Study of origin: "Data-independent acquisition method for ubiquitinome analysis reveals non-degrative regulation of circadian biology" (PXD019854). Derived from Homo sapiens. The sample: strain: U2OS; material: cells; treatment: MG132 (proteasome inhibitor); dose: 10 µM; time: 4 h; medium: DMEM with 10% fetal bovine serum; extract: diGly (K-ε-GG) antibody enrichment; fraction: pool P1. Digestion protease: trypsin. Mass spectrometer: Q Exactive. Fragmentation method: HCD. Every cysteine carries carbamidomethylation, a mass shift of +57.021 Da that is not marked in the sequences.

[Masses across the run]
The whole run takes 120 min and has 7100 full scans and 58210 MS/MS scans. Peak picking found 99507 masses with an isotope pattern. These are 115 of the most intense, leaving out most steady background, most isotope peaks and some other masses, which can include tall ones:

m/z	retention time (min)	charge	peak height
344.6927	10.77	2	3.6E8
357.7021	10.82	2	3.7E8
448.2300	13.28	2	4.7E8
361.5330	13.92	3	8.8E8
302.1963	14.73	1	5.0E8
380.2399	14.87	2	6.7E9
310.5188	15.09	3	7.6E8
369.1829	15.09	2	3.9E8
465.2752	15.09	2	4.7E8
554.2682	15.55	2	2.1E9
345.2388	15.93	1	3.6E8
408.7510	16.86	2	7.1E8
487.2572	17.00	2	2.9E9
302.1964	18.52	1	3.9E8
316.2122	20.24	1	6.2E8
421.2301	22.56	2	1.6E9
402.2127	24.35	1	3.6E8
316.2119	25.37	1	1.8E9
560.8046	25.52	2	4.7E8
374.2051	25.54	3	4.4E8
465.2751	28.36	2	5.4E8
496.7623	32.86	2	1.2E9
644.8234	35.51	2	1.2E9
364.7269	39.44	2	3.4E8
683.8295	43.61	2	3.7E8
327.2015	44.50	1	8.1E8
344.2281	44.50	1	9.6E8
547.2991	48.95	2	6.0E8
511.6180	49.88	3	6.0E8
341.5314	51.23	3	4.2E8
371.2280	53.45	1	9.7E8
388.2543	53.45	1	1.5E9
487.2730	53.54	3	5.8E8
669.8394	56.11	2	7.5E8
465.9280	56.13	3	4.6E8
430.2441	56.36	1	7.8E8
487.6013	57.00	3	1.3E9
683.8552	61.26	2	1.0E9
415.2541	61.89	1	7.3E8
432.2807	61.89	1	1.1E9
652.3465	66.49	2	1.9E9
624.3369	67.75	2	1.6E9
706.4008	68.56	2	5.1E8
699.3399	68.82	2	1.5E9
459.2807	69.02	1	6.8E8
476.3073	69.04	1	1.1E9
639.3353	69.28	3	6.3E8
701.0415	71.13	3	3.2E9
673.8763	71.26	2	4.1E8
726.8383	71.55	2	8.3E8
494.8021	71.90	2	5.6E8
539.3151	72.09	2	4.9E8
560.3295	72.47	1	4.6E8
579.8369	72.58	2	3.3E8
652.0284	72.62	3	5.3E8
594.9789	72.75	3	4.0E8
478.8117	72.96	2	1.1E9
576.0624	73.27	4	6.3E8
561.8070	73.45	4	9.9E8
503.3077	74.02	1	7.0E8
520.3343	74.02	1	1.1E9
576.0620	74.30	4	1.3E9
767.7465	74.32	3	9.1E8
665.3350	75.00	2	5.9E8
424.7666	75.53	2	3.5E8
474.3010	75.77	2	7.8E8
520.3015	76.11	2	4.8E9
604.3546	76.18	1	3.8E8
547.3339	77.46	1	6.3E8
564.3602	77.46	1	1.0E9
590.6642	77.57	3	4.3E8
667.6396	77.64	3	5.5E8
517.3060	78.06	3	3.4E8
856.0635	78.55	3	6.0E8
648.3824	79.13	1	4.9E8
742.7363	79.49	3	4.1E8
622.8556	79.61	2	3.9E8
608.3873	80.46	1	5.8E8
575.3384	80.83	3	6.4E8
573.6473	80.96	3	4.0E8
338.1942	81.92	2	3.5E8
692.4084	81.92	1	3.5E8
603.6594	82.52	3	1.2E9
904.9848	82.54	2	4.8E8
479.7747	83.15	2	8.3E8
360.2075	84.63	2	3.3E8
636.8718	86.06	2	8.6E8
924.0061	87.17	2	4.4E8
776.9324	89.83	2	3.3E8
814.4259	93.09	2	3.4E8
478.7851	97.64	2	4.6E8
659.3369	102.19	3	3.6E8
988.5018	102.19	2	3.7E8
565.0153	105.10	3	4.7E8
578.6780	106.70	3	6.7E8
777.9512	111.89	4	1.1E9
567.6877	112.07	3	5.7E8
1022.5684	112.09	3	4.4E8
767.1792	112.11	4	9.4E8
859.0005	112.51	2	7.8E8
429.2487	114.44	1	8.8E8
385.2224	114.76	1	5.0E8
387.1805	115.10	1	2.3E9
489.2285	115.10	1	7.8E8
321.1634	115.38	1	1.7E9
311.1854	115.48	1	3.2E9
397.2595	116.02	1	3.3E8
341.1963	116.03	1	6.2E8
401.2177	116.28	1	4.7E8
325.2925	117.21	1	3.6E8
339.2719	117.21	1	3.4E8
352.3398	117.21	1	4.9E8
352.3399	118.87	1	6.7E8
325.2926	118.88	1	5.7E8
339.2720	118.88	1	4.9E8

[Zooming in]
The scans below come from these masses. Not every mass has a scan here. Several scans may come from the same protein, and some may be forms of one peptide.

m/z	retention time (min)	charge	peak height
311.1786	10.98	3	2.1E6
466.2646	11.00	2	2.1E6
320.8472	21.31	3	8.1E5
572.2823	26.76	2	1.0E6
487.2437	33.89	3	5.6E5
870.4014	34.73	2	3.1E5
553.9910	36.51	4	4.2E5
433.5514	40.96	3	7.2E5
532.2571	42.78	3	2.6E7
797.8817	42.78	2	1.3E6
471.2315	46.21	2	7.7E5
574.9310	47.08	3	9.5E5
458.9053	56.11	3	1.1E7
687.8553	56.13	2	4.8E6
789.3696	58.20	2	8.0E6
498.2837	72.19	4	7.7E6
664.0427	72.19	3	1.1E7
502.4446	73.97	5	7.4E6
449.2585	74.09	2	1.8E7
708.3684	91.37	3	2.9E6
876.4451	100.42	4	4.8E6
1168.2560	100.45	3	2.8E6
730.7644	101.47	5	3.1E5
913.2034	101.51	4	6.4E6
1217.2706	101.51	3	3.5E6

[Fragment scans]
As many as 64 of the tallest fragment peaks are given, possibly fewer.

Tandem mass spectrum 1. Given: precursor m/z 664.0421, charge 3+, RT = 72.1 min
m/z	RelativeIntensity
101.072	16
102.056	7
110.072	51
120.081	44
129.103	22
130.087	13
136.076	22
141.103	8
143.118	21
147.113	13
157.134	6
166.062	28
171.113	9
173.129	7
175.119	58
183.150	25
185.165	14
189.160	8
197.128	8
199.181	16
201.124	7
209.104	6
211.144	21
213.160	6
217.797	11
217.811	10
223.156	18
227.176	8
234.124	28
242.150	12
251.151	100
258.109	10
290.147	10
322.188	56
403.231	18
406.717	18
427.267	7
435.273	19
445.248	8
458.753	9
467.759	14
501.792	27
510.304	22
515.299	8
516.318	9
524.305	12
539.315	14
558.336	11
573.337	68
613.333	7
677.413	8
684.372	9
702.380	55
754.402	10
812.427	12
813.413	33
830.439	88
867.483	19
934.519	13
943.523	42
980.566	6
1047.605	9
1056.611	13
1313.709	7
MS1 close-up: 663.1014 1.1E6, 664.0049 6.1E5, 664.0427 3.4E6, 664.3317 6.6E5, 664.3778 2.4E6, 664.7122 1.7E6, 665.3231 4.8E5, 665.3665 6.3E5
Rank 1: LHAIK[GG]EQLIQEGLLDR
Conf.: 0.99
Fragment assignments: 101.07 (imm. Q) | 102.06 (imm. E) | 110.07 (imm. H) | 143.12 (internal GL-CO) | 171.11 (internal GL) | 175.12 (y1) | 199.18 (internal LI-CO) | 209.10 (internal HA) | 223.16 (a2) | 227.18 (internal LI) | 242.15 (internal QL) | 251.15 (b2) | 258.11 (internal EQ) | 290.15 (y2) | 322.19 (b3) | 403.23 (y3) | 406.72 (y7-H2O 2+) | 427.27 (internal AIK[GG]) | 435.27 (b4) | 458.75 (b7-H2O 2+) | 467.76 (b7 2+) | 515.30 (b8-H2O 2+) | 516.32 (y4) | 524.31 (b8 2+) | 573.34 (y5) | 613.33 (internal IK[GG]EQ) | 677.41 (b5) | 684.37 (y6-H2O) | 702.38 (y6) | 812.43 (y7-H2O) | 813.41 (y7-NH3) | 830.44 (y7) | 934.52 (b7) | 943.52 (y8) | 1047.61 (b8) | 1056.61 (y9) | 1313.71 (y11)

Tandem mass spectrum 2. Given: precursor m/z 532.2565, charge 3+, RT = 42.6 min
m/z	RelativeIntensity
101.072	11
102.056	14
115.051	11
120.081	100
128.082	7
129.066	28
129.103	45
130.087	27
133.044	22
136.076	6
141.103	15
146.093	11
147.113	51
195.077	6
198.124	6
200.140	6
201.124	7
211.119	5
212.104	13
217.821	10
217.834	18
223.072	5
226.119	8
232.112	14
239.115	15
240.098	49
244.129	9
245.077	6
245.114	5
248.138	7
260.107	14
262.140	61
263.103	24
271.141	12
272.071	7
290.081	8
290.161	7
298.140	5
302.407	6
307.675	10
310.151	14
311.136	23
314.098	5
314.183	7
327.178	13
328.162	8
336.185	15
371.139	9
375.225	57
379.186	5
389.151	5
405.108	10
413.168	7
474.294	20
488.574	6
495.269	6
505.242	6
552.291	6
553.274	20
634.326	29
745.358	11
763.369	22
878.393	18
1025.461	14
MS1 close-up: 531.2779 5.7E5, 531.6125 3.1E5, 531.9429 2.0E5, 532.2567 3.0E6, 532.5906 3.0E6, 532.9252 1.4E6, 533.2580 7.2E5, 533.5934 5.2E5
Rank 1: QQAK[GG]FDECVLDK
Conf.: 0.99
Fragment assignments: 101.07 (a1) | 102.06 (imm. E) | 120.08 (imm. F) | 129.10 (y1-H2O) | 130.09 (y1-NH3) | 133.04 (imm. C(cam)) | 147.11 (y1) | 232.11 (internal CV-CO) | 239.12 (b2-H2O) | 240.10 (b2-NH3) | 244.13 (y2-H2O) | 245.08 (internal DE) | 245.11 (y2-NH3) | 260.11 (internal CV) | 262.14 (y2) | 263.10 (internal FD) | 272.07 (internal EC-H2O) | 290.08 (internal EC) | 310.15 (b3-H2O) | 311.14 (b3-NH3) | 314.18 (internal AK[GG]) | 328.16 (b3) | 371.14 (internal ECV-H2O) | 375.23 (y3) | 389.15 (internal ECV) | 405.11 (internal DEC) | 474.29 (y4) | 505.24 (internal K[GG]FD) | 552.29 (b4-H2O) | 553.27 (b4-NH3) | 634.33 (y5) | 745.36 (y6-H2O) | 763.37 (y6) | 878.39 (y7) | 1025.46 (y8)

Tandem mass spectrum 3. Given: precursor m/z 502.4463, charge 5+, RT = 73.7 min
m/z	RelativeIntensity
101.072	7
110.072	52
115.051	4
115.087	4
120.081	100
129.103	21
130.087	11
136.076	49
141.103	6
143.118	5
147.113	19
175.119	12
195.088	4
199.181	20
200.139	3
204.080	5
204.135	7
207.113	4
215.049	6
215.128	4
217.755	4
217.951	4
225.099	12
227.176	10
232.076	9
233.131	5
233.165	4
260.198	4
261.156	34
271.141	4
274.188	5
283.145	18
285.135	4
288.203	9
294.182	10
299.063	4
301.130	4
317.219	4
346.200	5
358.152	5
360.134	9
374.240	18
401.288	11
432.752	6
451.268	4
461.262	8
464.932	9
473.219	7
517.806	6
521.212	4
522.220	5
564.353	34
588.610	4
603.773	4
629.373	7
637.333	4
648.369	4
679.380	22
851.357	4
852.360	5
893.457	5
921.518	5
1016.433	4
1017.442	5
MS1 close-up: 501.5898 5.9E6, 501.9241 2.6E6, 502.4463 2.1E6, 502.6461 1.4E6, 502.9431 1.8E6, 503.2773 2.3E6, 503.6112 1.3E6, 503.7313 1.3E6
Rank 1: none found

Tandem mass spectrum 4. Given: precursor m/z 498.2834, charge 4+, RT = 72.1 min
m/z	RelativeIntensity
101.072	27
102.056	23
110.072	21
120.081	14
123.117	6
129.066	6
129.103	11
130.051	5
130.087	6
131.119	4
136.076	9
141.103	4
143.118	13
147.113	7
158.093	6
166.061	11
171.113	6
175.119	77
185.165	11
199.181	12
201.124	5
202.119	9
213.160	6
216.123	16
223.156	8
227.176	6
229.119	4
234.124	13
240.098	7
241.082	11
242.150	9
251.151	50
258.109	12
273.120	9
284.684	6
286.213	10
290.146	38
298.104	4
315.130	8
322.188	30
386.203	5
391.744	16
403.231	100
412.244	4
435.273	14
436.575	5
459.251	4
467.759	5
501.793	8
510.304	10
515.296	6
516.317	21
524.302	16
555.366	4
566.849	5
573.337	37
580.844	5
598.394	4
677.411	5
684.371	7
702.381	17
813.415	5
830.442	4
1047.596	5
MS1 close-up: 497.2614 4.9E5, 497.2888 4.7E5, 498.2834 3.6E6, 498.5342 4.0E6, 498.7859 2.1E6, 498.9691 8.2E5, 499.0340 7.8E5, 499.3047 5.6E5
The same neutral mass as scan 1, in a different charge state and at about the same time. Shared peaks include scan 1's b8 2+, y1, y2, y3, y4, y5, y6 and y7.
Rank 1: LHAIK[GG]EQLIQEGLLDR
Conf.: 0.99
Fragment assignments: 101.07 (imm. Q) | 102.06 (imm. E) | 110.07 (imm. H) | 143.12 (internal GL-CO) | 158.09 (y1-NH3) | 171.11 (internal GL) | 175.12 (y1) | 199.18 (internal LI-CO) | 201.12 (internal LD-CO) | 202.12 (y3 2+) | 223.16 (a2) | 227.18 (internal LI) | 229.12 (internal LD) | 240.10 (internal EQ-H2O) | 242.15 (internal QL) | 251.15 (b2) | 258.11 (internal EQ) | 273.12 (y2-NH3) | 290.15 (y2) | 315.13 (internal QEG) | 322.19 (b3) | 386.20 (y3-NH3) | 403.23 (y3) | 435.27 (b4) | 459.25 (b7-NH3 2+) | 467.76 (b7 2+) | 515.30 (b8-H2O 2+) | 516.32 (y4) | 524.30 (b8 2+) | 573.34 (y5) | 580.84 (b9 2+) | 677.41 (b5) | 684.37 (y6-H2O) | 702.38 (y6) | 813.42 (y7-NH3) | 830.44 (y7) | 1047.60 (b8)

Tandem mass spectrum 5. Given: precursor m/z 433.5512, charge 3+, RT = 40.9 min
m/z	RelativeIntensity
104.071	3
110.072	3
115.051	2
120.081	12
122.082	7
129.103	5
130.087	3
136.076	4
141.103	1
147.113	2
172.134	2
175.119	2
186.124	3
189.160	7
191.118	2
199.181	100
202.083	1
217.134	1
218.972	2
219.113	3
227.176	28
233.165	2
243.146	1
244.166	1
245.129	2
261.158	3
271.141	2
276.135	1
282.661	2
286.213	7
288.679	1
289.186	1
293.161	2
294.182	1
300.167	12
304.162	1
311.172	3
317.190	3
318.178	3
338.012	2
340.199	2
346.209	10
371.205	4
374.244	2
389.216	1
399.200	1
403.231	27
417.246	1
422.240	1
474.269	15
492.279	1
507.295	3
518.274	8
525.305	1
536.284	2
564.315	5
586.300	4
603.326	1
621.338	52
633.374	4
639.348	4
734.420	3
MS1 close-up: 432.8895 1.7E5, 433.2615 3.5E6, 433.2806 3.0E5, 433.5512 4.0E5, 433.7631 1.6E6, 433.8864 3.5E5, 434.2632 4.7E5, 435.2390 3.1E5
Rank 1: NSDYSVPK[GG]FK
Conf.: 0.90
Fragment assignments: 120.08 (imm. F) | 129.10 (y1-H2O) | 130.09 (y1-NH3) | 136.08 (imm. Y) | 147.11 (y1) | 202.08 (b2) | 294.18 (y2) | 317.19 (y4 2+) | 633.37 (y4)

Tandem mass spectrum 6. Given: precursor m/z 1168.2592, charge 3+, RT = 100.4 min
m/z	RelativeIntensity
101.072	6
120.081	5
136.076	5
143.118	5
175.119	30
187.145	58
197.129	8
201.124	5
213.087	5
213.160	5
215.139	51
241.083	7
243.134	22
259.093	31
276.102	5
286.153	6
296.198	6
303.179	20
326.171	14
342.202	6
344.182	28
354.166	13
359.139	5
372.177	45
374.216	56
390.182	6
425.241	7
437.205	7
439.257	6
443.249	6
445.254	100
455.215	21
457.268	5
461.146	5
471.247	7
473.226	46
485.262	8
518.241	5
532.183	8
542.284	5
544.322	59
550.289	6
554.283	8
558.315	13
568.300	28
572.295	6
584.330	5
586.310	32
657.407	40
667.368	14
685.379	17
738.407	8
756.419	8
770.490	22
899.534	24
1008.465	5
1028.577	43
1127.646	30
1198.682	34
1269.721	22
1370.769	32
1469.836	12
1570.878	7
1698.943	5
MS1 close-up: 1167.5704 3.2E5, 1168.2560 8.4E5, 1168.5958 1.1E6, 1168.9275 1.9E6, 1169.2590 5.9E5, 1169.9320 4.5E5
Rank 1: TLEELVACDNAAQK[GG]M[Oxidation]QTVTAAVEELLVAAQR
Conf.: 0.99
Fragment assignments: 101.07 (imm. Q) | 175.12 (y1) | 187.15 (a2) | 197.13 (b2-H2O) | 201.12 (internal TV) | 213.16 (internal LV) | 215.14 (b2) | 241.08 (internal EE-H2O) | 243.13 (internal LE) | 259.09 (internal EE) | 276.10 (internal M[Oxidation]Q) | 286.15 (y2-NH3) | 303.18 (y2) | 326.17 (b3-H2O) | 342.20 (internal ELV) | 344.18 (b3) | 354.17 (internal LEE-H2O) | 372.18 (internal LEE) | 374.22 (y3) | 390.18 (internal K[GG]M[Oxidation]) | 445.25 (y4) | 455.22 (b4-H2O) | 461.15 (internal ACDN) | 471.25 (internal EELV) | 473.23 (b4) | 485.26 (internal LEEL) | 518.24 (internal QK[GG]M[Oxidation]) | 544.32 (y5) | 558.32 (a5) | 568.30 (b5-H2O) | 586.31 (b5) | 657.41 (y6) | 667.37 (b6-H2O) | 685.38 (b6) | 738.41 (b7-H2O) | 756.42 (b7) | 770.49 (y7) | 899.53 (y8) | 1008.47 (b17-H2O 2+) | 1028.58 (y9) | 1127.65 (y10) | 1198.68 (y11) | 1269.72 (y12) | 1370.77 (y13) | 1469.84 (y14) | 1570.88 (y15) | 1698.94 (y16)

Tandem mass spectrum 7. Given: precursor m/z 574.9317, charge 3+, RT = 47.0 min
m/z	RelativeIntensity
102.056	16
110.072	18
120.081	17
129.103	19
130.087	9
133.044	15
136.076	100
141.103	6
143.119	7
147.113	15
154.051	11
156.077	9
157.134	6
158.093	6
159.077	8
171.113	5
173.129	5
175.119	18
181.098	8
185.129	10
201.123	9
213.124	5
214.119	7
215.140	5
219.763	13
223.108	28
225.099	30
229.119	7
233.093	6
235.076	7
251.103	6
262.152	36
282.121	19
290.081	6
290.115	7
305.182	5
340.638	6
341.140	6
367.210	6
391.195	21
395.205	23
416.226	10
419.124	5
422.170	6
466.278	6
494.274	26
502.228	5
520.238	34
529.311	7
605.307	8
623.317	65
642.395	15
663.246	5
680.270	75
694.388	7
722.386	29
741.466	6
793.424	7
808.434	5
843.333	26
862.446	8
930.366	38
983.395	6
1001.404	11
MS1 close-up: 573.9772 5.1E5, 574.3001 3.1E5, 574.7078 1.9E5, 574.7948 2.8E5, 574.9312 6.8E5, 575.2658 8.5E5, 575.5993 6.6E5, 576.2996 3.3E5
Rank 1: SHGLVEVASYCEESR
Conf.: 0.99
Fragment assignments: 102.06 (imm. E) | 110.07 (imm. H) | 133.04 (imm. C(cam)) | 136.08 (imm. Y) | 143.12 (internal GL-CO) | 158.09 (y1-NH3) | 159.08 (internal AS) | 171.11 (internal GL) | 175.12 (y1) | 201.12 (internal VE-CO) | 223.11 (internal SY-CO) | 225.10 (b2) | 229.12 (internal VE) | 233.09 (internal SY-H2O) | 251.10 (internal SY) | 262.15 (y2) | 282.12 (b3) | 290.08 (internal CE) | 340.64 (y5 2+) | 367.21 (a4) | 391.20 (y3) | 395.21 (b4) | 419.12 (internal CEE) | 422.17 (y6 2+) | 466.28 (a5) | 494.27 (b5) | 502.23 (y4-H2O) | 520.24 (y4) | 605.31 (b6-H2O) | 623.32 (b6) | 663.25 (y5-NH3) | 680.27 (y5) | 694.39 (a7) | 722.39 (b7) | 793.42 (b8) | 843.33 (y6) | 862.45 (b9-H2O) | 930.37 (y7) | 983.40 (y8-H2O) | 1001.40 (y8)

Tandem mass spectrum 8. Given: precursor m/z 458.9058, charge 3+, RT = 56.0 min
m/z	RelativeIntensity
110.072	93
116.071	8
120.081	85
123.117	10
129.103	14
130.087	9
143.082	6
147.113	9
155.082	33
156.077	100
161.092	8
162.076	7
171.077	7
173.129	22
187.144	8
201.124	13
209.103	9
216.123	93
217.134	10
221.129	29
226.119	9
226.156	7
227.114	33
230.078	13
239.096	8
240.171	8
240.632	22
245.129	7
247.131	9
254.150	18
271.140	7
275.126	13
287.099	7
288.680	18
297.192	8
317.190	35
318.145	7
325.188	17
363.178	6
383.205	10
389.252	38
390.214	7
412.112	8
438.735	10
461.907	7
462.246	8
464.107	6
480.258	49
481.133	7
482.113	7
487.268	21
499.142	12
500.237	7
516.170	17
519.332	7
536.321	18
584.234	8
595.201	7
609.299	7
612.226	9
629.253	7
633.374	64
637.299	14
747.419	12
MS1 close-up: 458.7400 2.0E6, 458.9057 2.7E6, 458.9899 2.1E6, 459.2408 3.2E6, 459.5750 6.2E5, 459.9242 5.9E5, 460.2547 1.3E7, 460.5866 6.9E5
Rank 1: NDNGDLLPFK[GG]K
Conf.: 0.99
Fragment assignments: 120.08 (imm. F) | 129.10 (y1-H2O) | 130.09 (y1-NH3) | 147.11 (y1) | 230.08 (b2) | 287.10 (internal DNG) | 317.19 (y4 2+) | 389.25 (y2) | 487.27 (internal PFK[GG]) | 499.14 (b5-NH3) | 516.17 (b5) | 536.32 (y3) | 612.23 (b6-NH3) | 629.25 (b6) | 633.37 (y4)

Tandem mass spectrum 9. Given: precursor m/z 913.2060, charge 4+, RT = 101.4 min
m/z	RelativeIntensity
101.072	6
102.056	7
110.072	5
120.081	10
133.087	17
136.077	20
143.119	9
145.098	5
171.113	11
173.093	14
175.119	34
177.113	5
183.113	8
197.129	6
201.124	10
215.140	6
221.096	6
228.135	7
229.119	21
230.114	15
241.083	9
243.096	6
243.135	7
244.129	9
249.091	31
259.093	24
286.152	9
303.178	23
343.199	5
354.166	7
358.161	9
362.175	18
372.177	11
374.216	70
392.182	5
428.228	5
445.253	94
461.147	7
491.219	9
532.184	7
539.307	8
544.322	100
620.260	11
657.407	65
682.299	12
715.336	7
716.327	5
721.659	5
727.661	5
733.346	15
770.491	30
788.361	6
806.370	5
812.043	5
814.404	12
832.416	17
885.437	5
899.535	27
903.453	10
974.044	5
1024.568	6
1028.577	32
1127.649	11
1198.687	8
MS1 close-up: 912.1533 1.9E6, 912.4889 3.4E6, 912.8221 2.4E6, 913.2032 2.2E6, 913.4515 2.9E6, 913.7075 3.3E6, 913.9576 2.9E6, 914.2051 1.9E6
Against scan 6, this peptide measures about 147.04 Da heavier. Shared peaks include scan 6's y4, y5, y6, y7, y8, y9, y10 and y11. Moved by the same mass: scan 6's b2 to 362.18 (b3 here), b3 to 491.22 (b4 here), b4 to 620.26 (b5 here), b5 to 733.35 (b6 here), b6 to 832.42 (b7 here).
Rank 1: M[Oxidation]TLEELVACDNAAQK[GG]M[Oxidation]QTVTAAVEELLVAAQR
Conf.: 0.99
Fragment assignments: 101.07 (imm. Q) | 102.06 (imm. E) | 143.12 (internal VA-CO) | 145.10 (internal TA-CO) | 171.11 (internal VA) | 173.09 (internal TA) | 175.12 (y1) | 183.11 (internal TV-H2O) | 197.13 (internal TL-H2O) | 201.12 (internal TV) | 215.14 (internal TL) | 221.10 (a2) | 229.12 (internal VE) | 230.11 (internal QT) | 241.08 (internal EE-H2O) | 243.14 (internal LE) | 244.13 (internal TAA) | 249.09 (b2) | 259.09 (internal EE) | 286.15 (y2-NH3) | 303.18 (y2) | 343.20 (internal VTAA) | 354.17 (internal LEE-H2O) | 358.16 (internal VEE) | 362.18 (b3) | 372.18 (internal LEE) | 374.22 (y3) | 428.23 (y4-NH3) | 445.25 (y4) | 461.15 (internal ACDN) | 491.22 (b4) | 544.32 (y5) | 620.26 (b5) | 657.41 (y6) | 715.34 (b6-H2O) | 733.35 (b6) | 770.49 (y7) | 814.40 (b7-H2O) | 832.42 (b7) | 885.44 (b8-H2O) | 899.54 (y8) | 903.45 (b8) | 1028.58 (y9) | 1127.65 (y10) | 1198.69 (y11)

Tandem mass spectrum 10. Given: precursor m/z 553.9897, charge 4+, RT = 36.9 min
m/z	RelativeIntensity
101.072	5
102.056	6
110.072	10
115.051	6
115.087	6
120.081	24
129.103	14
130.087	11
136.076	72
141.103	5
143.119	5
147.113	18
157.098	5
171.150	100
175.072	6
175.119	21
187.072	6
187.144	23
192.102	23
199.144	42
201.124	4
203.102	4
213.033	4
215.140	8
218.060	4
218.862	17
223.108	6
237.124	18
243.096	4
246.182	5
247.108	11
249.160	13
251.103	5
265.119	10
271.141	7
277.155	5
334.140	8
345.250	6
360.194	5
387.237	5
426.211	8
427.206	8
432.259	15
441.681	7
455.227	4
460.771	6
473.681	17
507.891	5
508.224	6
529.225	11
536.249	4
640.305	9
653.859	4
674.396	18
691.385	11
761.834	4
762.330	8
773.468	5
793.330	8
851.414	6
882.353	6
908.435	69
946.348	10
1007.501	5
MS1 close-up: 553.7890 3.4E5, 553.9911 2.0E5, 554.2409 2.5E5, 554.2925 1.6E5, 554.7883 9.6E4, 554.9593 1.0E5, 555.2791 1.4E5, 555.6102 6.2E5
Rank 1: YTIYSPK[GG]DGQPCM[Oxidation]DHDR
Conf.: 0.90
Fragment assignments: 101.07 (imm. Q) | 110.07 (imm. H) | 136.08 (imm. Y) | 175.12 (y1) | 237.12 (a2) | 247.11 (b2-H2O) | 265.12 (b2) | 360.19 (b3-H2O) | 427.21 (y3) | 441.68 (y7-CH4SO 2+) | 455.23 (internal PK[GG]D) | 473.68 (y7 2+) | 529.23 (y12 3+) | 640.31 (internal PK[GG]DGQ) | 793.33 (y12 2+) | 882.35 (y7-CH4SO) | 946.35 (y7)
Likely co-fragmented peptide: VVGCSCVVVK, charge 2, m/z 553.79; its peaks: 147.11 (y1) | 199.14 (b2) | 246.18 (y2) | 345.25 (y3) | 691.39 (y6) | 762.33 (b7) | 851.41 (y7) | 908.44 (y8) | 1007.50 (y9)

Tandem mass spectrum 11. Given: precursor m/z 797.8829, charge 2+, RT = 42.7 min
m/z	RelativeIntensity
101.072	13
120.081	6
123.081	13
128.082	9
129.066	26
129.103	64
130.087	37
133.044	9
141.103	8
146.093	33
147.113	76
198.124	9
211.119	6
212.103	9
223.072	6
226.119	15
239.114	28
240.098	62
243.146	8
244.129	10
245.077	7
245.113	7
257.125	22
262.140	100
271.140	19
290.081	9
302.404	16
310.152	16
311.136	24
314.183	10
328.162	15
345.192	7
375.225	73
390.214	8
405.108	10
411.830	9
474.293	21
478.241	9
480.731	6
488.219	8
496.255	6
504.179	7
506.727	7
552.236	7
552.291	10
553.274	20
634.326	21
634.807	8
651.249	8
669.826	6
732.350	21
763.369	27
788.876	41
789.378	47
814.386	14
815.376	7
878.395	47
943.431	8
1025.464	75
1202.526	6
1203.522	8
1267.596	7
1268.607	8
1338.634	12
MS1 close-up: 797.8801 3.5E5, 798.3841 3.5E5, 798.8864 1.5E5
The same neutral mass as scan 2, in a different charge state and at about the same time. The peaks in common include scan 2's y1, y2, y3, y4, y5, y6, y7 and y8.
Rank 1: QQAK[GG]FDECVLDK
Conf.: 0.99
Fragment assignments: 101.07 (a1) | 120.08 (imm. F) | 129.10 (y1-H2O) | 130.09 (y1-NH3) | 133.04 (imm. C(cam)) | 147.11 (y1) | 239.11 (b2-H2O) | 240.10 (b2-NH3) | 244.13 (y2-H2O) | 245.08 (internal DE) | 245.11 (y2-NH3) | 257.13 (b2) | 262.14 (y2) | 290.08 (internal EC) | 310.15 (b3-H2O) | 311.14 (b3-NH3) | 314.18 (internal AK[GG]) | 328.16 (b3) | 375.23 (y3) | 390.21 (internal K[GG]F) | 405.11 (internal DEC) | 474.29 (y4) | 488.22 (internal CVLD) | 504.18 (internal DECV) | 552.24 (b8-H2O 2+) | 552.29 (b4-H2O) | 553.27 (b4-NH3) | 634.33 (y5) | 669.83 (y10 2+) | 763.37 (y6) | 788.88 (p-H2O 2+) | 789.38 (p-H2O 2+ M+1) | 814.39 (b6-H2O) | 815.38 (b6-NH3) | 878.40 (y7) | 943.43 (b7-H2O) | 1025.46 (y8) | 1202.53 (b9-H2O) | 1203.52 (b9-NH3) | 1267.60 (y9) | 1268.61 (y9 M+1) | 1338.63 (y10)

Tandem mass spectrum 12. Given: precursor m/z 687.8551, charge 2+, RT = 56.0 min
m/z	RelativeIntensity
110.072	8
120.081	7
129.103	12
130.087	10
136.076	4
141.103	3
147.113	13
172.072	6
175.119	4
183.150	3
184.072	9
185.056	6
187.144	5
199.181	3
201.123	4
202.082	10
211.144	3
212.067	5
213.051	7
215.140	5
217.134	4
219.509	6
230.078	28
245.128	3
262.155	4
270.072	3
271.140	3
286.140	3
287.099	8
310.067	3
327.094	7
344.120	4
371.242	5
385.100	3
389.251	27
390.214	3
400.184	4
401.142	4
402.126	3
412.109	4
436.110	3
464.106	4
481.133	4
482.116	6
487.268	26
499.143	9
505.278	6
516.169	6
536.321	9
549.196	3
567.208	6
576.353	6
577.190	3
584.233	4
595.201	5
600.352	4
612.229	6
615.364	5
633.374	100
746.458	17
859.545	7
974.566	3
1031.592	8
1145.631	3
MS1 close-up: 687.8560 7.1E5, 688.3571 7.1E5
Same neutral mass as scan 8, in a different charge state and at about the same time. Recurring here: that scan's b2, b5, y1, y2, y3 and y4.
Rank 1: NDNGDLLPFK[GG]K
Conf.: 0.99
Fragment assignments: 120.08 (imm. F) | 129.10 (y1-H2O) | 130.09 (y1-NH3) | 147.11 (y1) | 172.07 (internal NG) | 183.15 (internal LP-CO) | 202.08 (a2) | 211.14 (internal LP) | 212.07 (b2-H2O) | 213.05 (b2-NH3) | 217.13 (internal PF-CO) | 230.08 (b2) | 245.13 (internal PF) | 286.14 (internal GDL) | 287.10 (internal DNG) | 327.09 (b3-NH3) | 344.12 (b3) | 371.24 (y2-H2O) | 389.25 (y2) | 390.21 (internal FK[GG]) | 400.18 (internal NGDL) | 401.14 (b4) | 402.13 (internal DNGD) | 487.27 (internal PFK[GG]) | 499.14 (b5-NH3) | 516.17 (b5) | 536.32 (y3) | 600.35 (internal LPFK[GG]) | 612.23 (b6-NH3) | 615.36 (y4-H2O) | 633.37 (y4) | 746.46 (y5) | 859.55 (y6) | 974.57 (y7) | 1031.59 (y8) | 1145.63 (y9)

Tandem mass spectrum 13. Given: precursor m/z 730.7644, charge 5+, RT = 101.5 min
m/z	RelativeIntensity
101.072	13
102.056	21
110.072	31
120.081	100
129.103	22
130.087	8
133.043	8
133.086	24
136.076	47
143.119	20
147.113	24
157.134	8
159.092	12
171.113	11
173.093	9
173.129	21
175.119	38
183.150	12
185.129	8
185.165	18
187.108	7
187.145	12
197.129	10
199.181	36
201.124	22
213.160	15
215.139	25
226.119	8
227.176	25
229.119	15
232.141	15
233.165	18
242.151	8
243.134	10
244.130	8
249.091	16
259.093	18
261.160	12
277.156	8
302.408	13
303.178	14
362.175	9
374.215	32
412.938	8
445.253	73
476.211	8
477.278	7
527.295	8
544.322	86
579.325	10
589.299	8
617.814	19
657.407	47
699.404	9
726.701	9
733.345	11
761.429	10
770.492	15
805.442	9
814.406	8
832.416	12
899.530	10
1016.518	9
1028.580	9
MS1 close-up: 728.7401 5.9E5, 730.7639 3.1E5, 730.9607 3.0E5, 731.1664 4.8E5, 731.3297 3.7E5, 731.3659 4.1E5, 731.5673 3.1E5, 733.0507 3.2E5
Same neutral mass as scan 9, in a different charge state and at about the same time. Shared peaks include that scan's y2, y3, y4, y5, y6, y7, y8 and y9.
Rank 1: M[Oxidation]TLEELVACDNAAQK[GG]M[Oxidation]QTVTAAVEELLVAAQR
Conf.: 0.90
Fragment assignments: 101.07 (imm. Q) | 102.06 (imm. E) | 133.04 (imm. C(cam)) | 175.12 (y1) | 226.12 (internal TAA-H2O) | 242.15 (internal AAV) | 244.13 (internal TAA) | 249.09 (b2) | 303.18 (y2) | 362.18 (b3) | 374.22 (y3) | 445.25 (y4) | 527.30 (y5-NH3) | 544.32 (y5) | 657.41 (y6) | 733.35 (b6) | 770.49 (y7) | 814.41 (b7-H2O) | 832.42 (b7) | 899.53 (y8) | 1028.58 (y9)

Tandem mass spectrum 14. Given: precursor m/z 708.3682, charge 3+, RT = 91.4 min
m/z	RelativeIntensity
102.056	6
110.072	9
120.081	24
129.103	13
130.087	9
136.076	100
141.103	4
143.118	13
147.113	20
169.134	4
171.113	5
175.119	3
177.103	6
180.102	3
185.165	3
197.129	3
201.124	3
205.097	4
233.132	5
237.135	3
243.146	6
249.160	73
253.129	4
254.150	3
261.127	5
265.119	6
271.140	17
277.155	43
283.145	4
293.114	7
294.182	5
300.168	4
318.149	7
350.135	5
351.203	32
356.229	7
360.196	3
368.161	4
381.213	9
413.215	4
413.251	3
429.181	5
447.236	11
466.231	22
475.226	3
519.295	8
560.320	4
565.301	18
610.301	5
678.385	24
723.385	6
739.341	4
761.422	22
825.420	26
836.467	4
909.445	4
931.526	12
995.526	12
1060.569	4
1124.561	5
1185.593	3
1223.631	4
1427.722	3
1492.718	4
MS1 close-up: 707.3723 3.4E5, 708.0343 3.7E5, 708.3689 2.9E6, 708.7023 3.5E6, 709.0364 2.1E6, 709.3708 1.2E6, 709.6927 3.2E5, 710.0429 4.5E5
Rank 1: IYLK[GG]GFYEGIM[Oxidation]LVDGFK
Conf.: 0.99
Fragment assignments: 102.06 (imm. E) | 120.08 (imm. F) | 129.10 (y1-H2O) | 130.09 (y1-NH3) | 136.08 (imm. Y) | 143.12 (internal GI-CO) | 147.11 (y1) | 171.11 (internal GI) | 177.10 (internal GF-CO) | 205.10 (internal GF) | 233.13 (internal IM[Oxidation]-CO) | 249.16 (a2) | 261.13 (internal IM[Oxidation]) | 265.12 (internal YE-CO) | 277.16 (b2) | 293.11 (internal YE) | 294.18 (y2) | 300.17 (internal K[GG]G) | 318.15 (internal GIM[Oxidation]) | 350.14 (internal YEG) | 351.20 (y3) | 356.23 (internal LK[GG]) | 360.20 (internal M[Oxidation]LV) | 368.16 (internal GFY) | 381.21 (y7-CH4SO 2+) | 413.22 (y7 2+) | 413.25 (internal LK[GG]G) | 447.24 (internal K[GG]GF) | 466.23 (y4) | 475.23 (internal M[Oxidation]LVD) | 519.30 (internal YLK[GG]) | 560.32 (internal LK[GG]GF) | 565.30 (y5) | 610.30 (internal K[GG]GFY) | 678.39 (y6) | 761.42 (y7-CH4SO) | 825.42 (y7) | 836.47 (b6) | 931.53 (y9-CH4SO) | 995.53 (y9) | 1060.57 (y10-CH4SO) | 1124.56 (y10) | 1185.59 (b9) | 1223.63 (y11-CH4SO) | 1427.72 (y13-CH4SO)

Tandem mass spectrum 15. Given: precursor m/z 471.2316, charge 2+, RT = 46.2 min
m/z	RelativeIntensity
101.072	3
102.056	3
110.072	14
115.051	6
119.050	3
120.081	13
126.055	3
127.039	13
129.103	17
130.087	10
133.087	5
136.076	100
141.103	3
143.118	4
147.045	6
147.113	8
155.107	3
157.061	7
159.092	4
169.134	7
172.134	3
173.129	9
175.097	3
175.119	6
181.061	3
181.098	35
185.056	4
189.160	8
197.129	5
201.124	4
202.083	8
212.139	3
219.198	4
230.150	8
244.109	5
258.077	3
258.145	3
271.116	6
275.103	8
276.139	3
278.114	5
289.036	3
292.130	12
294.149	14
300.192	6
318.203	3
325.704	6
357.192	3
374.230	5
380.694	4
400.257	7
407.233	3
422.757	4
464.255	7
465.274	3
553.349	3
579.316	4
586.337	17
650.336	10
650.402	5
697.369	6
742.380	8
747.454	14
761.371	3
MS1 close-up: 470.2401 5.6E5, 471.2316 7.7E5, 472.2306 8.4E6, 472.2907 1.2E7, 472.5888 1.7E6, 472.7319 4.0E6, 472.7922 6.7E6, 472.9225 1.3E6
Rank 1: YQWGIM[Oxidation]K
Conf.: 0.99
Fragment assignments: 101.07 (imm. Q) | 129.10 (y1-H2O) | 130.09 (y1-NH3) | 136.08 (imm. Y) | 147.11 (y1) | 159.09 (imm. W) | 230.15 (y2-CH4SO) | 275.10 (b2-NH3) | 276.14 (y2-H2O) | 292.13 (b2) | 294.15 (y2) | 357.19 (internal WGI) | 400.26 (y4-CH4SO) | 407.23 (y3) | 464.26 (y4) | 586.34 (y5-CH4SO) | 650.34 (y5) | 761.37 (y6-NH3)

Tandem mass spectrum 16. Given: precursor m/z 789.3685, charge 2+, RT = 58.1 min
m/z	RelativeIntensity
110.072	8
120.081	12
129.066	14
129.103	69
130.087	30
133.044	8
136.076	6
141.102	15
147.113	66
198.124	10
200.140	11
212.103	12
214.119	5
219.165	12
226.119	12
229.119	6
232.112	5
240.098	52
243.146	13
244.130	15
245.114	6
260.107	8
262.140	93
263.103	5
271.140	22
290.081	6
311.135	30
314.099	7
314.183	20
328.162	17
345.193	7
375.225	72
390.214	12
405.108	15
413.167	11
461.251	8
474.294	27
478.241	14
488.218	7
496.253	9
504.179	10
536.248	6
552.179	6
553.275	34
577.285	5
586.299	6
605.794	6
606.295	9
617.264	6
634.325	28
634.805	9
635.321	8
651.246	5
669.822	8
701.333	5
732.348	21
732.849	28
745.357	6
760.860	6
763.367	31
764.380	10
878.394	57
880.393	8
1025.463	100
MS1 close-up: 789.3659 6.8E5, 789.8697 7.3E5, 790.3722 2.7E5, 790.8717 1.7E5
Compared with scan 2, the neutral mass is about 17.03 Da lighter. The peaks in common include that scan's y1, y2, y3, y4, y5, y6, y7 and y8. Shifted by that mass: scan 2's b3 to 311.14.
Rank 1: [Gln->pyro-Glu]-QQAK[GG]FDECVLDK
Conf.: 0.99
Fragment assignments: 120.08 (imm. F) | 129.10 (y1-H2O) | 130.09 (y1-NH3) | 133.04 (imm. C(cam)) | 147.11 (y1) | 212.10 (a2) | 229.12 (internal LD) | 232.11 (internal CV-CO) | 240.10 (b2) | 244.13 (y2-H2O) | 245.11 (y2-NH3) | 260.11 (internal CV) | 262.14 (y2) | 263.10 (internal FD) | 290.08 (internal EC) | 311.14 (b3) | 314.18 (internal AK[GG]) | 375.23 (y3) | 390.21 (internal K[GG]F) | 405.11 (internal DEC) | 461.25 (internal AK[GG]F) | 474.29 (y4) | 488.22 (internal CVLD) | 504.18 (internal DECV) | 536.25 (b4-NH3) | 552.18 (internal FDEC) | 553.28 (b4) | 634.33 (y5) | 669.82 (y10 2+) | 745.36 (y6-H2O) | 763.37 (y6) | 878.39 (y7) | 1025.46 (y8)

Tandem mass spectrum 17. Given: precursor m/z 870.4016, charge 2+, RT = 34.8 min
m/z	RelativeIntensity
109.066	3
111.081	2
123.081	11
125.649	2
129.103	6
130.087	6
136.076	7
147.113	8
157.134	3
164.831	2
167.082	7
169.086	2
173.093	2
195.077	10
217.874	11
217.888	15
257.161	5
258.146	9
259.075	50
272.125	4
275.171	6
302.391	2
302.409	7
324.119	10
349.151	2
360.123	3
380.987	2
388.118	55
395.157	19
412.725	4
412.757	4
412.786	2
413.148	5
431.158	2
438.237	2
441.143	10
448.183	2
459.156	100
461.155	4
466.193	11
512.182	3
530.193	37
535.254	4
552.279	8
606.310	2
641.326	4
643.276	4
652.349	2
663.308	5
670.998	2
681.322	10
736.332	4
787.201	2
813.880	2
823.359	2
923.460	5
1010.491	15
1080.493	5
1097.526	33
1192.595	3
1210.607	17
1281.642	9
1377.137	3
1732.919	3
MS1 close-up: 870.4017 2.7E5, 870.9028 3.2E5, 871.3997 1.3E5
Rank 1: [Gln->pyro-Glu]-QM[Oxidation]EAALSSK[GG]ENYQK
Conf.: 0.99
Fragment assignments: 129.10 (y1-H2O) | 130.09 (y1-NH3) | 136.08 (imm. Y) | 147.11 (y1) | 195.08 (b2-CH4SO) | 257.16 (y2-H2O) | 258.15 (y2-NH3) | 259.08 (b2) | 272.13 (internal EAA) | 275.17 (y2) | 324.12 (b3-CH4SO) | 360.12 (a3) | 388.12 (b3) | 395.16 (b4-CH4SO) | 431.16 (a4) | 438.24 (y3) | 441.14 (b4-H2O) | 459.16 (b4) | 466.19 (b5-CH4SO) | 512.18 (b5-H2O) | 530.19 (b5) | 535.25 (y4-NH3) | 552.28 (y4) | 641.33 (y10 2+) | 643.28 (b6) | 663.31 (y5-H2O) | 681.32 (y5) | 923.46 (y6) | 1010.49 (y7) | 1080.49 (y8-NH3) | 1097.53 (y8) | 1192.60 (y9-H2O) | 1210.61 (y9) | 1281.64 (y10)

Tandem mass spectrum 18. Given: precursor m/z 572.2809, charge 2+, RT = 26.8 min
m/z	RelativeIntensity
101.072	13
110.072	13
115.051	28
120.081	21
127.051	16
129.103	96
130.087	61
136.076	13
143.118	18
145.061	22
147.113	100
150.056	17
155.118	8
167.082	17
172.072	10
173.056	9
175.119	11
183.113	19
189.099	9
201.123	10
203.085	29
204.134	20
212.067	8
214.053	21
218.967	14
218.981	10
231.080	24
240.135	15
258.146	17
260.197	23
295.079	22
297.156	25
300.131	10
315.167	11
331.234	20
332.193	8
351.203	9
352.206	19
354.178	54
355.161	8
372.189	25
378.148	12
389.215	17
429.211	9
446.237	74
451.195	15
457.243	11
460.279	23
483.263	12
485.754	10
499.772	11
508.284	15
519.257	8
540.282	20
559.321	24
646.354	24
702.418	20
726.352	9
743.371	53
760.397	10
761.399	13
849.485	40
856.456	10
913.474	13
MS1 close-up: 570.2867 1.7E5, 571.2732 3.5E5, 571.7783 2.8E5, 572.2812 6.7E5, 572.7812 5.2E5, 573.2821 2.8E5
Rank 1: M[Oxidation]M[Oxidation]FK[GG]EALK
Conf.: 0.99
Fragment assignments: 120.08 (imm. F) | 129.10 (y1-H2O) | 130.09 (y1-NH3) | 147.11 (y1) | 231.08 (b2-CH4SO) | 260.20 (y2) | 295.08 (b2) | 331.23 (y3) | 378.15 (b3-CH4SO) | 460.28 (y4) | 519.26 (internal FK[GG]E) | 540.28 (p-CH4SO 2+) | 702.42 (y5) | 849.49 (y6)

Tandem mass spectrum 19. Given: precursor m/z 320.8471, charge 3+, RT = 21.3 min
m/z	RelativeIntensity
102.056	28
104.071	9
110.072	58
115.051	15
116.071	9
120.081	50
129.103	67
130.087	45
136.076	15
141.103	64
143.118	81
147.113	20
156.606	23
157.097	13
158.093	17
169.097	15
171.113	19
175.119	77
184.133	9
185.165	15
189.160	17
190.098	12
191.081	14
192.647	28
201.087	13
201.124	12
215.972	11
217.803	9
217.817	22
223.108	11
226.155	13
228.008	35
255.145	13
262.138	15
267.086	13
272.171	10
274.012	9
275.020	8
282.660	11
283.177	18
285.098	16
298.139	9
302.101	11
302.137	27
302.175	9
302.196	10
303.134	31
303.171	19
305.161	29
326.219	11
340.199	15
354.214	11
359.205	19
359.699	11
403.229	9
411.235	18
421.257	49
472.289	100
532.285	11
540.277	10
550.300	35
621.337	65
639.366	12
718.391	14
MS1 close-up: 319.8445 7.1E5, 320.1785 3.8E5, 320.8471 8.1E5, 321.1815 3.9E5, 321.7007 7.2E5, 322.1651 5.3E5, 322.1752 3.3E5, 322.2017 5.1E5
Rank 1: K[GG]PAEVFR
Conf.: 0.99
Fragment assignments: 102.06 (imm. E) | 120.08 (imm. F) | 158.09 (y1-NH3) | 175.12 (y1) | 298.14 (internal PAE) | 305.16 (y2-NH3) | 340.20 (b2) | 359.70 (y6 2+) | 411.24 (b3) | 421.26 (y3) | 532.29 (y4-H2O) | 540.28 (b4) | 550.30 (y4) | 621.34 (y5) | 718.39 (y6)

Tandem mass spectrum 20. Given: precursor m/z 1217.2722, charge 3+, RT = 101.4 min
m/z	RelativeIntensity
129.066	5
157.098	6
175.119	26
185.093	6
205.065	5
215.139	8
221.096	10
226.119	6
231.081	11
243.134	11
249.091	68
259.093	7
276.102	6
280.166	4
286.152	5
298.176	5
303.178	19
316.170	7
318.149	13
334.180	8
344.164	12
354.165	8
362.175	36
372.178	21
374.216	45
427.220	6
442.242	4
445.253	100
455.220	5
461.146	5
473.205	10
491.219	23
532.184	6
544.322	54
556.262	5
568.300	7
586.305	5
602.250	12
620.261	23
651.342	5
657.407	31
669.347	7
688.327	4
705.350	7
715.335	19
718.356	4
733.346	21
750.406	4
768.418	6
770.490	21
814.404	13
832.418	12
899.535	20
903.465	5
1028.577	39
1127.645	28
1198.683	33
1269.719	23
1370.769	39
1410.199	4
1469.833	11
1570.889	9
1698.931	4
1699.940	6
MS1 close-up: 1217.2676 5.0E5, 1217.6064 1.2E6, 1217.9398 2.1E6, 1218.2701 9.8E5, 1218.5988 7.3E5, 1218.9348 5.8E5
Same neutral mass as scan 9, in a different charge state and at about the same time. The peaks in common include that scan's y4, y5, y6, y7, y8, y9, y10 and y11.
Rank 1: M[Oxidation]TLEELVACDNAAQK[GG]M[Oxidation]QTVTAAVEELLVAAQR
Conf.: 0.99
Fragment assignments: 175.12 (y1) | 185.09 (b2-CH4SO) | 215.14 (internal TL) | 221.10 (a2) | 231.08 (b2-H2O) | 243.13 (internal LE) | 249.09 (b2) | 259.09 (internal EE) | 276.10 (internal M[Oxidation]Q) | 286.15 (y2-NH3) | 298.18 (b3-CH4SO) | 303.18 (y2) | 334.18 (a3) | 344.16 (b3-H2O) | 354.17 (internal LEE-H2O) | 362.18 (b3) | 372.18 (internal LEE) | 374.22 (y3) | 427.22 (b4-CH4SO) | 442.24 (internal AQK[GG]) | 445.25 (y4) | 461.15 (internal ACDN) | 473.21 (b4-H2O) | 491.22 (b4) | 544.32 (y5) | 556.26 (b5-CH4SO) | 602.25 (b5-H2O) | 620.26 (b5) | 657.41 (y6) | 669.35 (b6-CH4SO) | 705.35 (a6) | 715.34 (b6-H2O) | 733.35 (b6) | 768.42 (b7-CH4SO) | 770.49 (y7) | 814.40 (b7-H2O) | 832.42 (b7) | 899.54 (y8) | 1028.58 (y9) | 1127.65 (y10) | 1198.68 (y11) | 1269.72 (y12) | 1370.77 (y13) | 1469.83 (y14) | 1570.89 (y15) | 1698.93 (y16) | 1699.94 (y16 M+1)

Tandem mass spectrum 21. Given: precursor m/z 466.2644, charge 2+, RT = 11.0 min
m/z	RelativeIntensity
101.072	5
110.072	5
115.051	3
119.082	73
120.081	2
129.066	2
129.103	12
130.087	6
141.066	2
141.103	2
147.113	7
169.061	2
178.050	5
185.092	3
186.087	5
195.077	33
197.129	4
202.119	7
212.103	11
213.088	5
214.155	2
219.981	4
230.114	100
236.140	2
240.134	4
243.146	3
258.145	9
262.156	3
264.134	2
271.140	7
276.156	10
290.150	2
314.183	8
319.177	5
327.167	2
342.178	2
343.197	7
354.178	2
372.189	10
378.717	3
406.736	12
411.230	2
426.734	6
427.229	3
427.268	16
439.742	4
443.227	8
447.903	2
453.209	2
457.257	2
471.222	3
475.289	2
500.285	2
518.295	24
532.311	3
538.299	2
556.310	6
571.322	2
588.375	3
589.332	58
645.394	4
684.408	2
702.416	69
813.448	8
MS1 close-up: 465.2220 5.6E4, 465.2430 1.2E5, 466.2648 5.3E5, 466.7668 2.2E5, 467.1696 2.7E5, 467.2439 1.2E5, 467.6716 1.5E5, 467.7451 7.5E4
Rank 1: TQIAK[GG]EK
Conf.: 0.99
Fragment assignments: 101.07 (imm. Q) | 129.10 (y1-H2O) | 130.09 (y1-NH3) | 147.11 (y1) | 202.12 (a2) | 212.10 (b2-H2O) | 213.09 (b2-NH3) | 230.11 (b2) | 258.15 (y2-H2O) | 276.16 (y2) | 314.18 (internal AK[GG]) | 343.20 (b3) | 354.18 (internal K[GG]E-H2O) | 372.19 (internal K[GG]E) | 406.74 (y6-H2O 2+) | 427.27 (internal IAK[GG]) | 443.23 (internal AK[GG]E) | 457.26 (p-H2O 2+) | 500.29 (y3-H2O) | 518.30 (y3) | 556.31 (internal IAK[GG]E) | 571.32 (y4-H2O) | 589.33 (y4) | 684.41 (y5-H2O) | 702.42 (y5) | 813.45 (y6-NH3)

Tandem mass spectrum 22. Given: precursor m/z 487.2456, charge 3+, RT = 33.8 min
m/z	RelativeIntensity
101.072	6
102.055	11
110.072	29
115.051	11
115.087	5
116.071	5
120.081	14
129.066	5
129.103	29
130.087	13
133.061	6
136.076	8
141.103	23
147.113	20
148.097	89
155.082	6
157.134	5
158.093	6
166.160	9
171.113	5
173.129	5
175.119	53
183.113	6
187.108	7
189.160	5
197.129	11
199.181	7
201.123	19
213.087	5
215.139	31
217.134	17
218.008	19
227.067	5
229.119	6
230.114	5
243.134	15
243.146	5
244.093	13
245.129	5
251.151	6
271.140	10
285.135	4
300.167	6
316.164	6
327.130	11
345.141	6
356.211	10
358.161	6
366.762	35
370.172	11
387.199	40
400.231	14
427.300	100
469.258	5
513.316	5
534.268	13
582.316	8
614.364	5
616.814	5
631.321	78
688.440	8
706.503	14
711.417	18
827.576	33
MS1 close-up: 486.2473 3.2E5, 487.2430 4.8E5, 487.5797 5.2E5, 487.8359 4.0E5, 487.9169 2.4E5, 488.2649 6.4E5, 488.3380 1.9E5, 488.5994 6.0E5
Rank 1: LEDQTK[GG]PFPDR
Conf.: 0.99
Fragment assignments: 101.07 (imm. Q) | 102.06 (imm. E) | 120.08 (imm. F) | 158.09 (y1-NH3) | 175.12 (y1) | 215.14 (a2) | 243.13 (b2) | 316.16 (y5 2+) | 327.13 (internal DQT-H2O) | 345.14 (internal DQT) | 358.16 (b3) | 370.17 (y3-NH3) | 387.20 (y3) | 534.27 (y4) | 631.32 (y5)

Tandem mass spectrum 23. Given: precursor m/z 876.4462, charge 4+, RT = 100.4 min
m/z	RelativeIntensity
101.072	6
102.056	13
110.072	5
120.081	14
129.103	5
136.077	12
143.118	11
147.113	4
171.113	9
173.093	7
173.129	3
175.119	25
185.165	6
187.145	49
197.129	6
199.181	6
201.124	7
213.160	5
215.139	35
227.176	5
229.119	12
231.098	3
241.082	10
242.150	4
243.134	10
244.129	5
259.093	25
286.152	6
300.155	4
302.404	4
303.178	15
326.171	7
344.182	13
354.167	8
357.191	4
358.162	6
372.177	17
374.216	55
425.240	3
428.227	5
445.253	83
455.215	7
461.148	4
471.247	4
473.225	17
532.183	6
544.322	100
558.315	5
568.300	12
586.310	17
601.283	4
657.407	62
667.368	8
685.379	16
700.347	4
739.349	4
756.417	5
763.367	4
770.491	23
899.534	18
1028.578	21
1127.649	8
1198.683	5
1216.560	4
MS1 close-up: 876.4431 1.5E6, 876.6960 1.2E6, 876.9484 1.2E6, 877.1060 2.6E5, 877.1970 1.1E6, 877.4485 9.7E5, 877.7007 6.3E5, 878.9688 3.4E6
The same neutral mass as scan 6, in a different charge state and at about the same time. The peaks in common include that scan's y4, y5, y6, y7, y8, y9, y10 and y11.
Rank 1: TLEELVACDNAAQK[GG]M[Oxidation]QTVTAAVEELLVAAQR
Conf.: 0.99
Fragment assignments: 101.07 (imm. Q) | 102.06 (imm. E) | 143.12 (internal VA-CO) | 171.11 (internal VA) | 173.09 (internal TA) | 173.13 (internal TV-CO) | 175.12 (y1) | 185.17 (internal LV-CO) | 187.15 (a2) | 197.13 (b2-H2O) | 199.18 (internal LL-CO) | 201.12 (internal TV) | 213.16 (internal LV) | 215.14 (b2) | 227.18 (internal LL) | 229.12 (internal VE) | 231.10 (internal EE-CO) | 241.08 (internal EE-H2O) | 242.15 (internal AAV) | 243.13 (internal LE) | 244.13 (internal TAA) | 259.09 (internal EE) | 286.15 (y2-NH3) | 300.16 (internal AVE) | 303.18 (y2) | 326.17 (b3-H2O) | 344.18 (b3) | 354.17 (internal LEE-H2O) | 357.19 (y3-NH3) | 358.16 (internal VEE) | 372.18 (internal LEE) | 374.22 (y3) | 428.23 (y4-NH3) | 445.25 (y4) | 455.22 (b4-H2O) | 461.15 (internal ACDN) | 471.25 (internal EELV) | 473.23 (b4) | 544.32 (y5) | 558.32 (a5) | 568.30 (b5-H2O) | 586.31 (b5) | 657.41 (y6) | 667.37 (b6-H2O) | 685.38 (b6) | 756.42 (b7) | 770.49 (y7) | 899.53 (y8) | 1028.58 (y9) | 1127.65 (y10) | 1198.68 (y11) | 1216.56 (b11)

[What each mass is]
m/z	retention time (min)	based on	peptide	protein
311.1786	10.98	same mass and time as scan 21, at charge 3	TQIAK[GG]EK	LARS1
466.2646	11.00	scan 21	TQIAK[GG]EK	LARS1
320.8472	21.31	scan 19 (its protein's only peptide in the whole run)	K[GG]PAEVFR	JADE3 (rests on one peptide)
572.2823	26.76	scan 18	M[Oxidation]M[Oxidation]FK[GG]EALK	LARS1
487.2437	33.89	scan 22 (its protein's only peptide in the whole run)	LEDQTK[GG]PFPDR	RUNX3 (rests on one peptide)
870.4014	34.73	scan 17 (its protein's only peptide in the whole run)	[Gln->pyro-Glu]-QM[Oxidation]EAALSSK[GG]ENYQK	MSRA (rests on one peptide)
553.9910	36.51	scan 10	YTIYSPK[GG]DGQPCM[Oxidation]DHDR	LARS1
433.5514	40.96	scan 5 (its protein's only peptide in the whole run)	NSDYSVPK[GG]FK	ATP11C (rests on one peptide)
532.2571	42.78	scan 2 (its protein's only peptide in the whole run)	QQAK[GG]FDECVLDK	NDUFA8 (rests on one peptide)
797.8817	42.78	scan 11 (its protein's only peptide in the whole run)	QQAK[GG]FDECVLDK	NDUFA8 (rests on one peptide)
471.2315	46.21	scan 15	YQWGIM[Oxidation]K	LARS1
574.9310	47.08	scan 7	SHGLVEVASYCEESR	GADD45B
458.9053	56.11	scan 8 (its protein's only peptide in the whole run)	NDNGDLLPFK[GG]K	AGPAT2 (rests on one peptide)
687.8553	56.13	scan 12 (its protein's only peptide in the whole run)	NDNGDLLPFK[GG]K	AGPAT2 (rests on one peptide)
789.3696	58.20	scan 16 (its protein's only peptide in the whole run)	[Gln->pyro-Glu]-QQAK[GG]FDECVLDK	NDUFA8 (rests on one peptide)
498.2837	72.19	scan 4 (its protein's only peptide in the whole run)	LHAIK[GG]EQLIQEGLLDR	HDAC6 (rests on one peptide)
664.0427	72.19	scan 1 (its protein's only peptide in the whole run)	LHAIK[GG]EQLIQEGLLDR	HDAC6 (rests on one peptide)
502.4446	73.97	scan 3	unlabelled	-
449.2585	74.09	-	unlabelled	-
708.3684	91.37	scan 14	IYLK[GG]GFYEGIM[Oxidation]LVDGFK	LARS1
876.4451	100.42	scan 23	TLEELVACDNAAQK[GG]M[Oxidation]QTVTAAVEELLVAAQR	GADD45B
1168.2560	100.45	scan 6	TLEELVACDNAAQK[GG]M[Oxidation]QTVTAAVEELLVAAQR	GADD45B
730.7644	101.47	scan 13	M[Oxidation]TLEELVACDNAAQK[GG]M[Oxidation]QTVTAAVEELLVAAQR	GADD45B
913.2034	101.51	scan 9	M[Oxidation]TLEELVACDNAAQK[GG]M[Oxidation]QTVTAAVEELLVAAQR	GADD45B
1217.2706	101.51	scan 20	M[Oxidation]TLEELVACDNAAQK[GG]M[Oxidation]QTVTAAVEELLVAAQR	GADD45B

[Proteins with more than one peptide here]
- Scans 6, 7, 9, 13, 20 and 23: 3 peptides of Growth arrest and DNA damage-inducible protein GADD45 beta (GADD45B, O75293). These scans cover residues 1-32 and 132-146 of its 160 residues.
- Scans 10, 14, 15, 18 and 21: 5 peptides of Leucine--tRNA ligase, cytoplasmic (LARS1, Q9P2J5). These scans cover residues 156-162, 237-253, 467-483, 648-654 and 815-822 of its 1176 residues.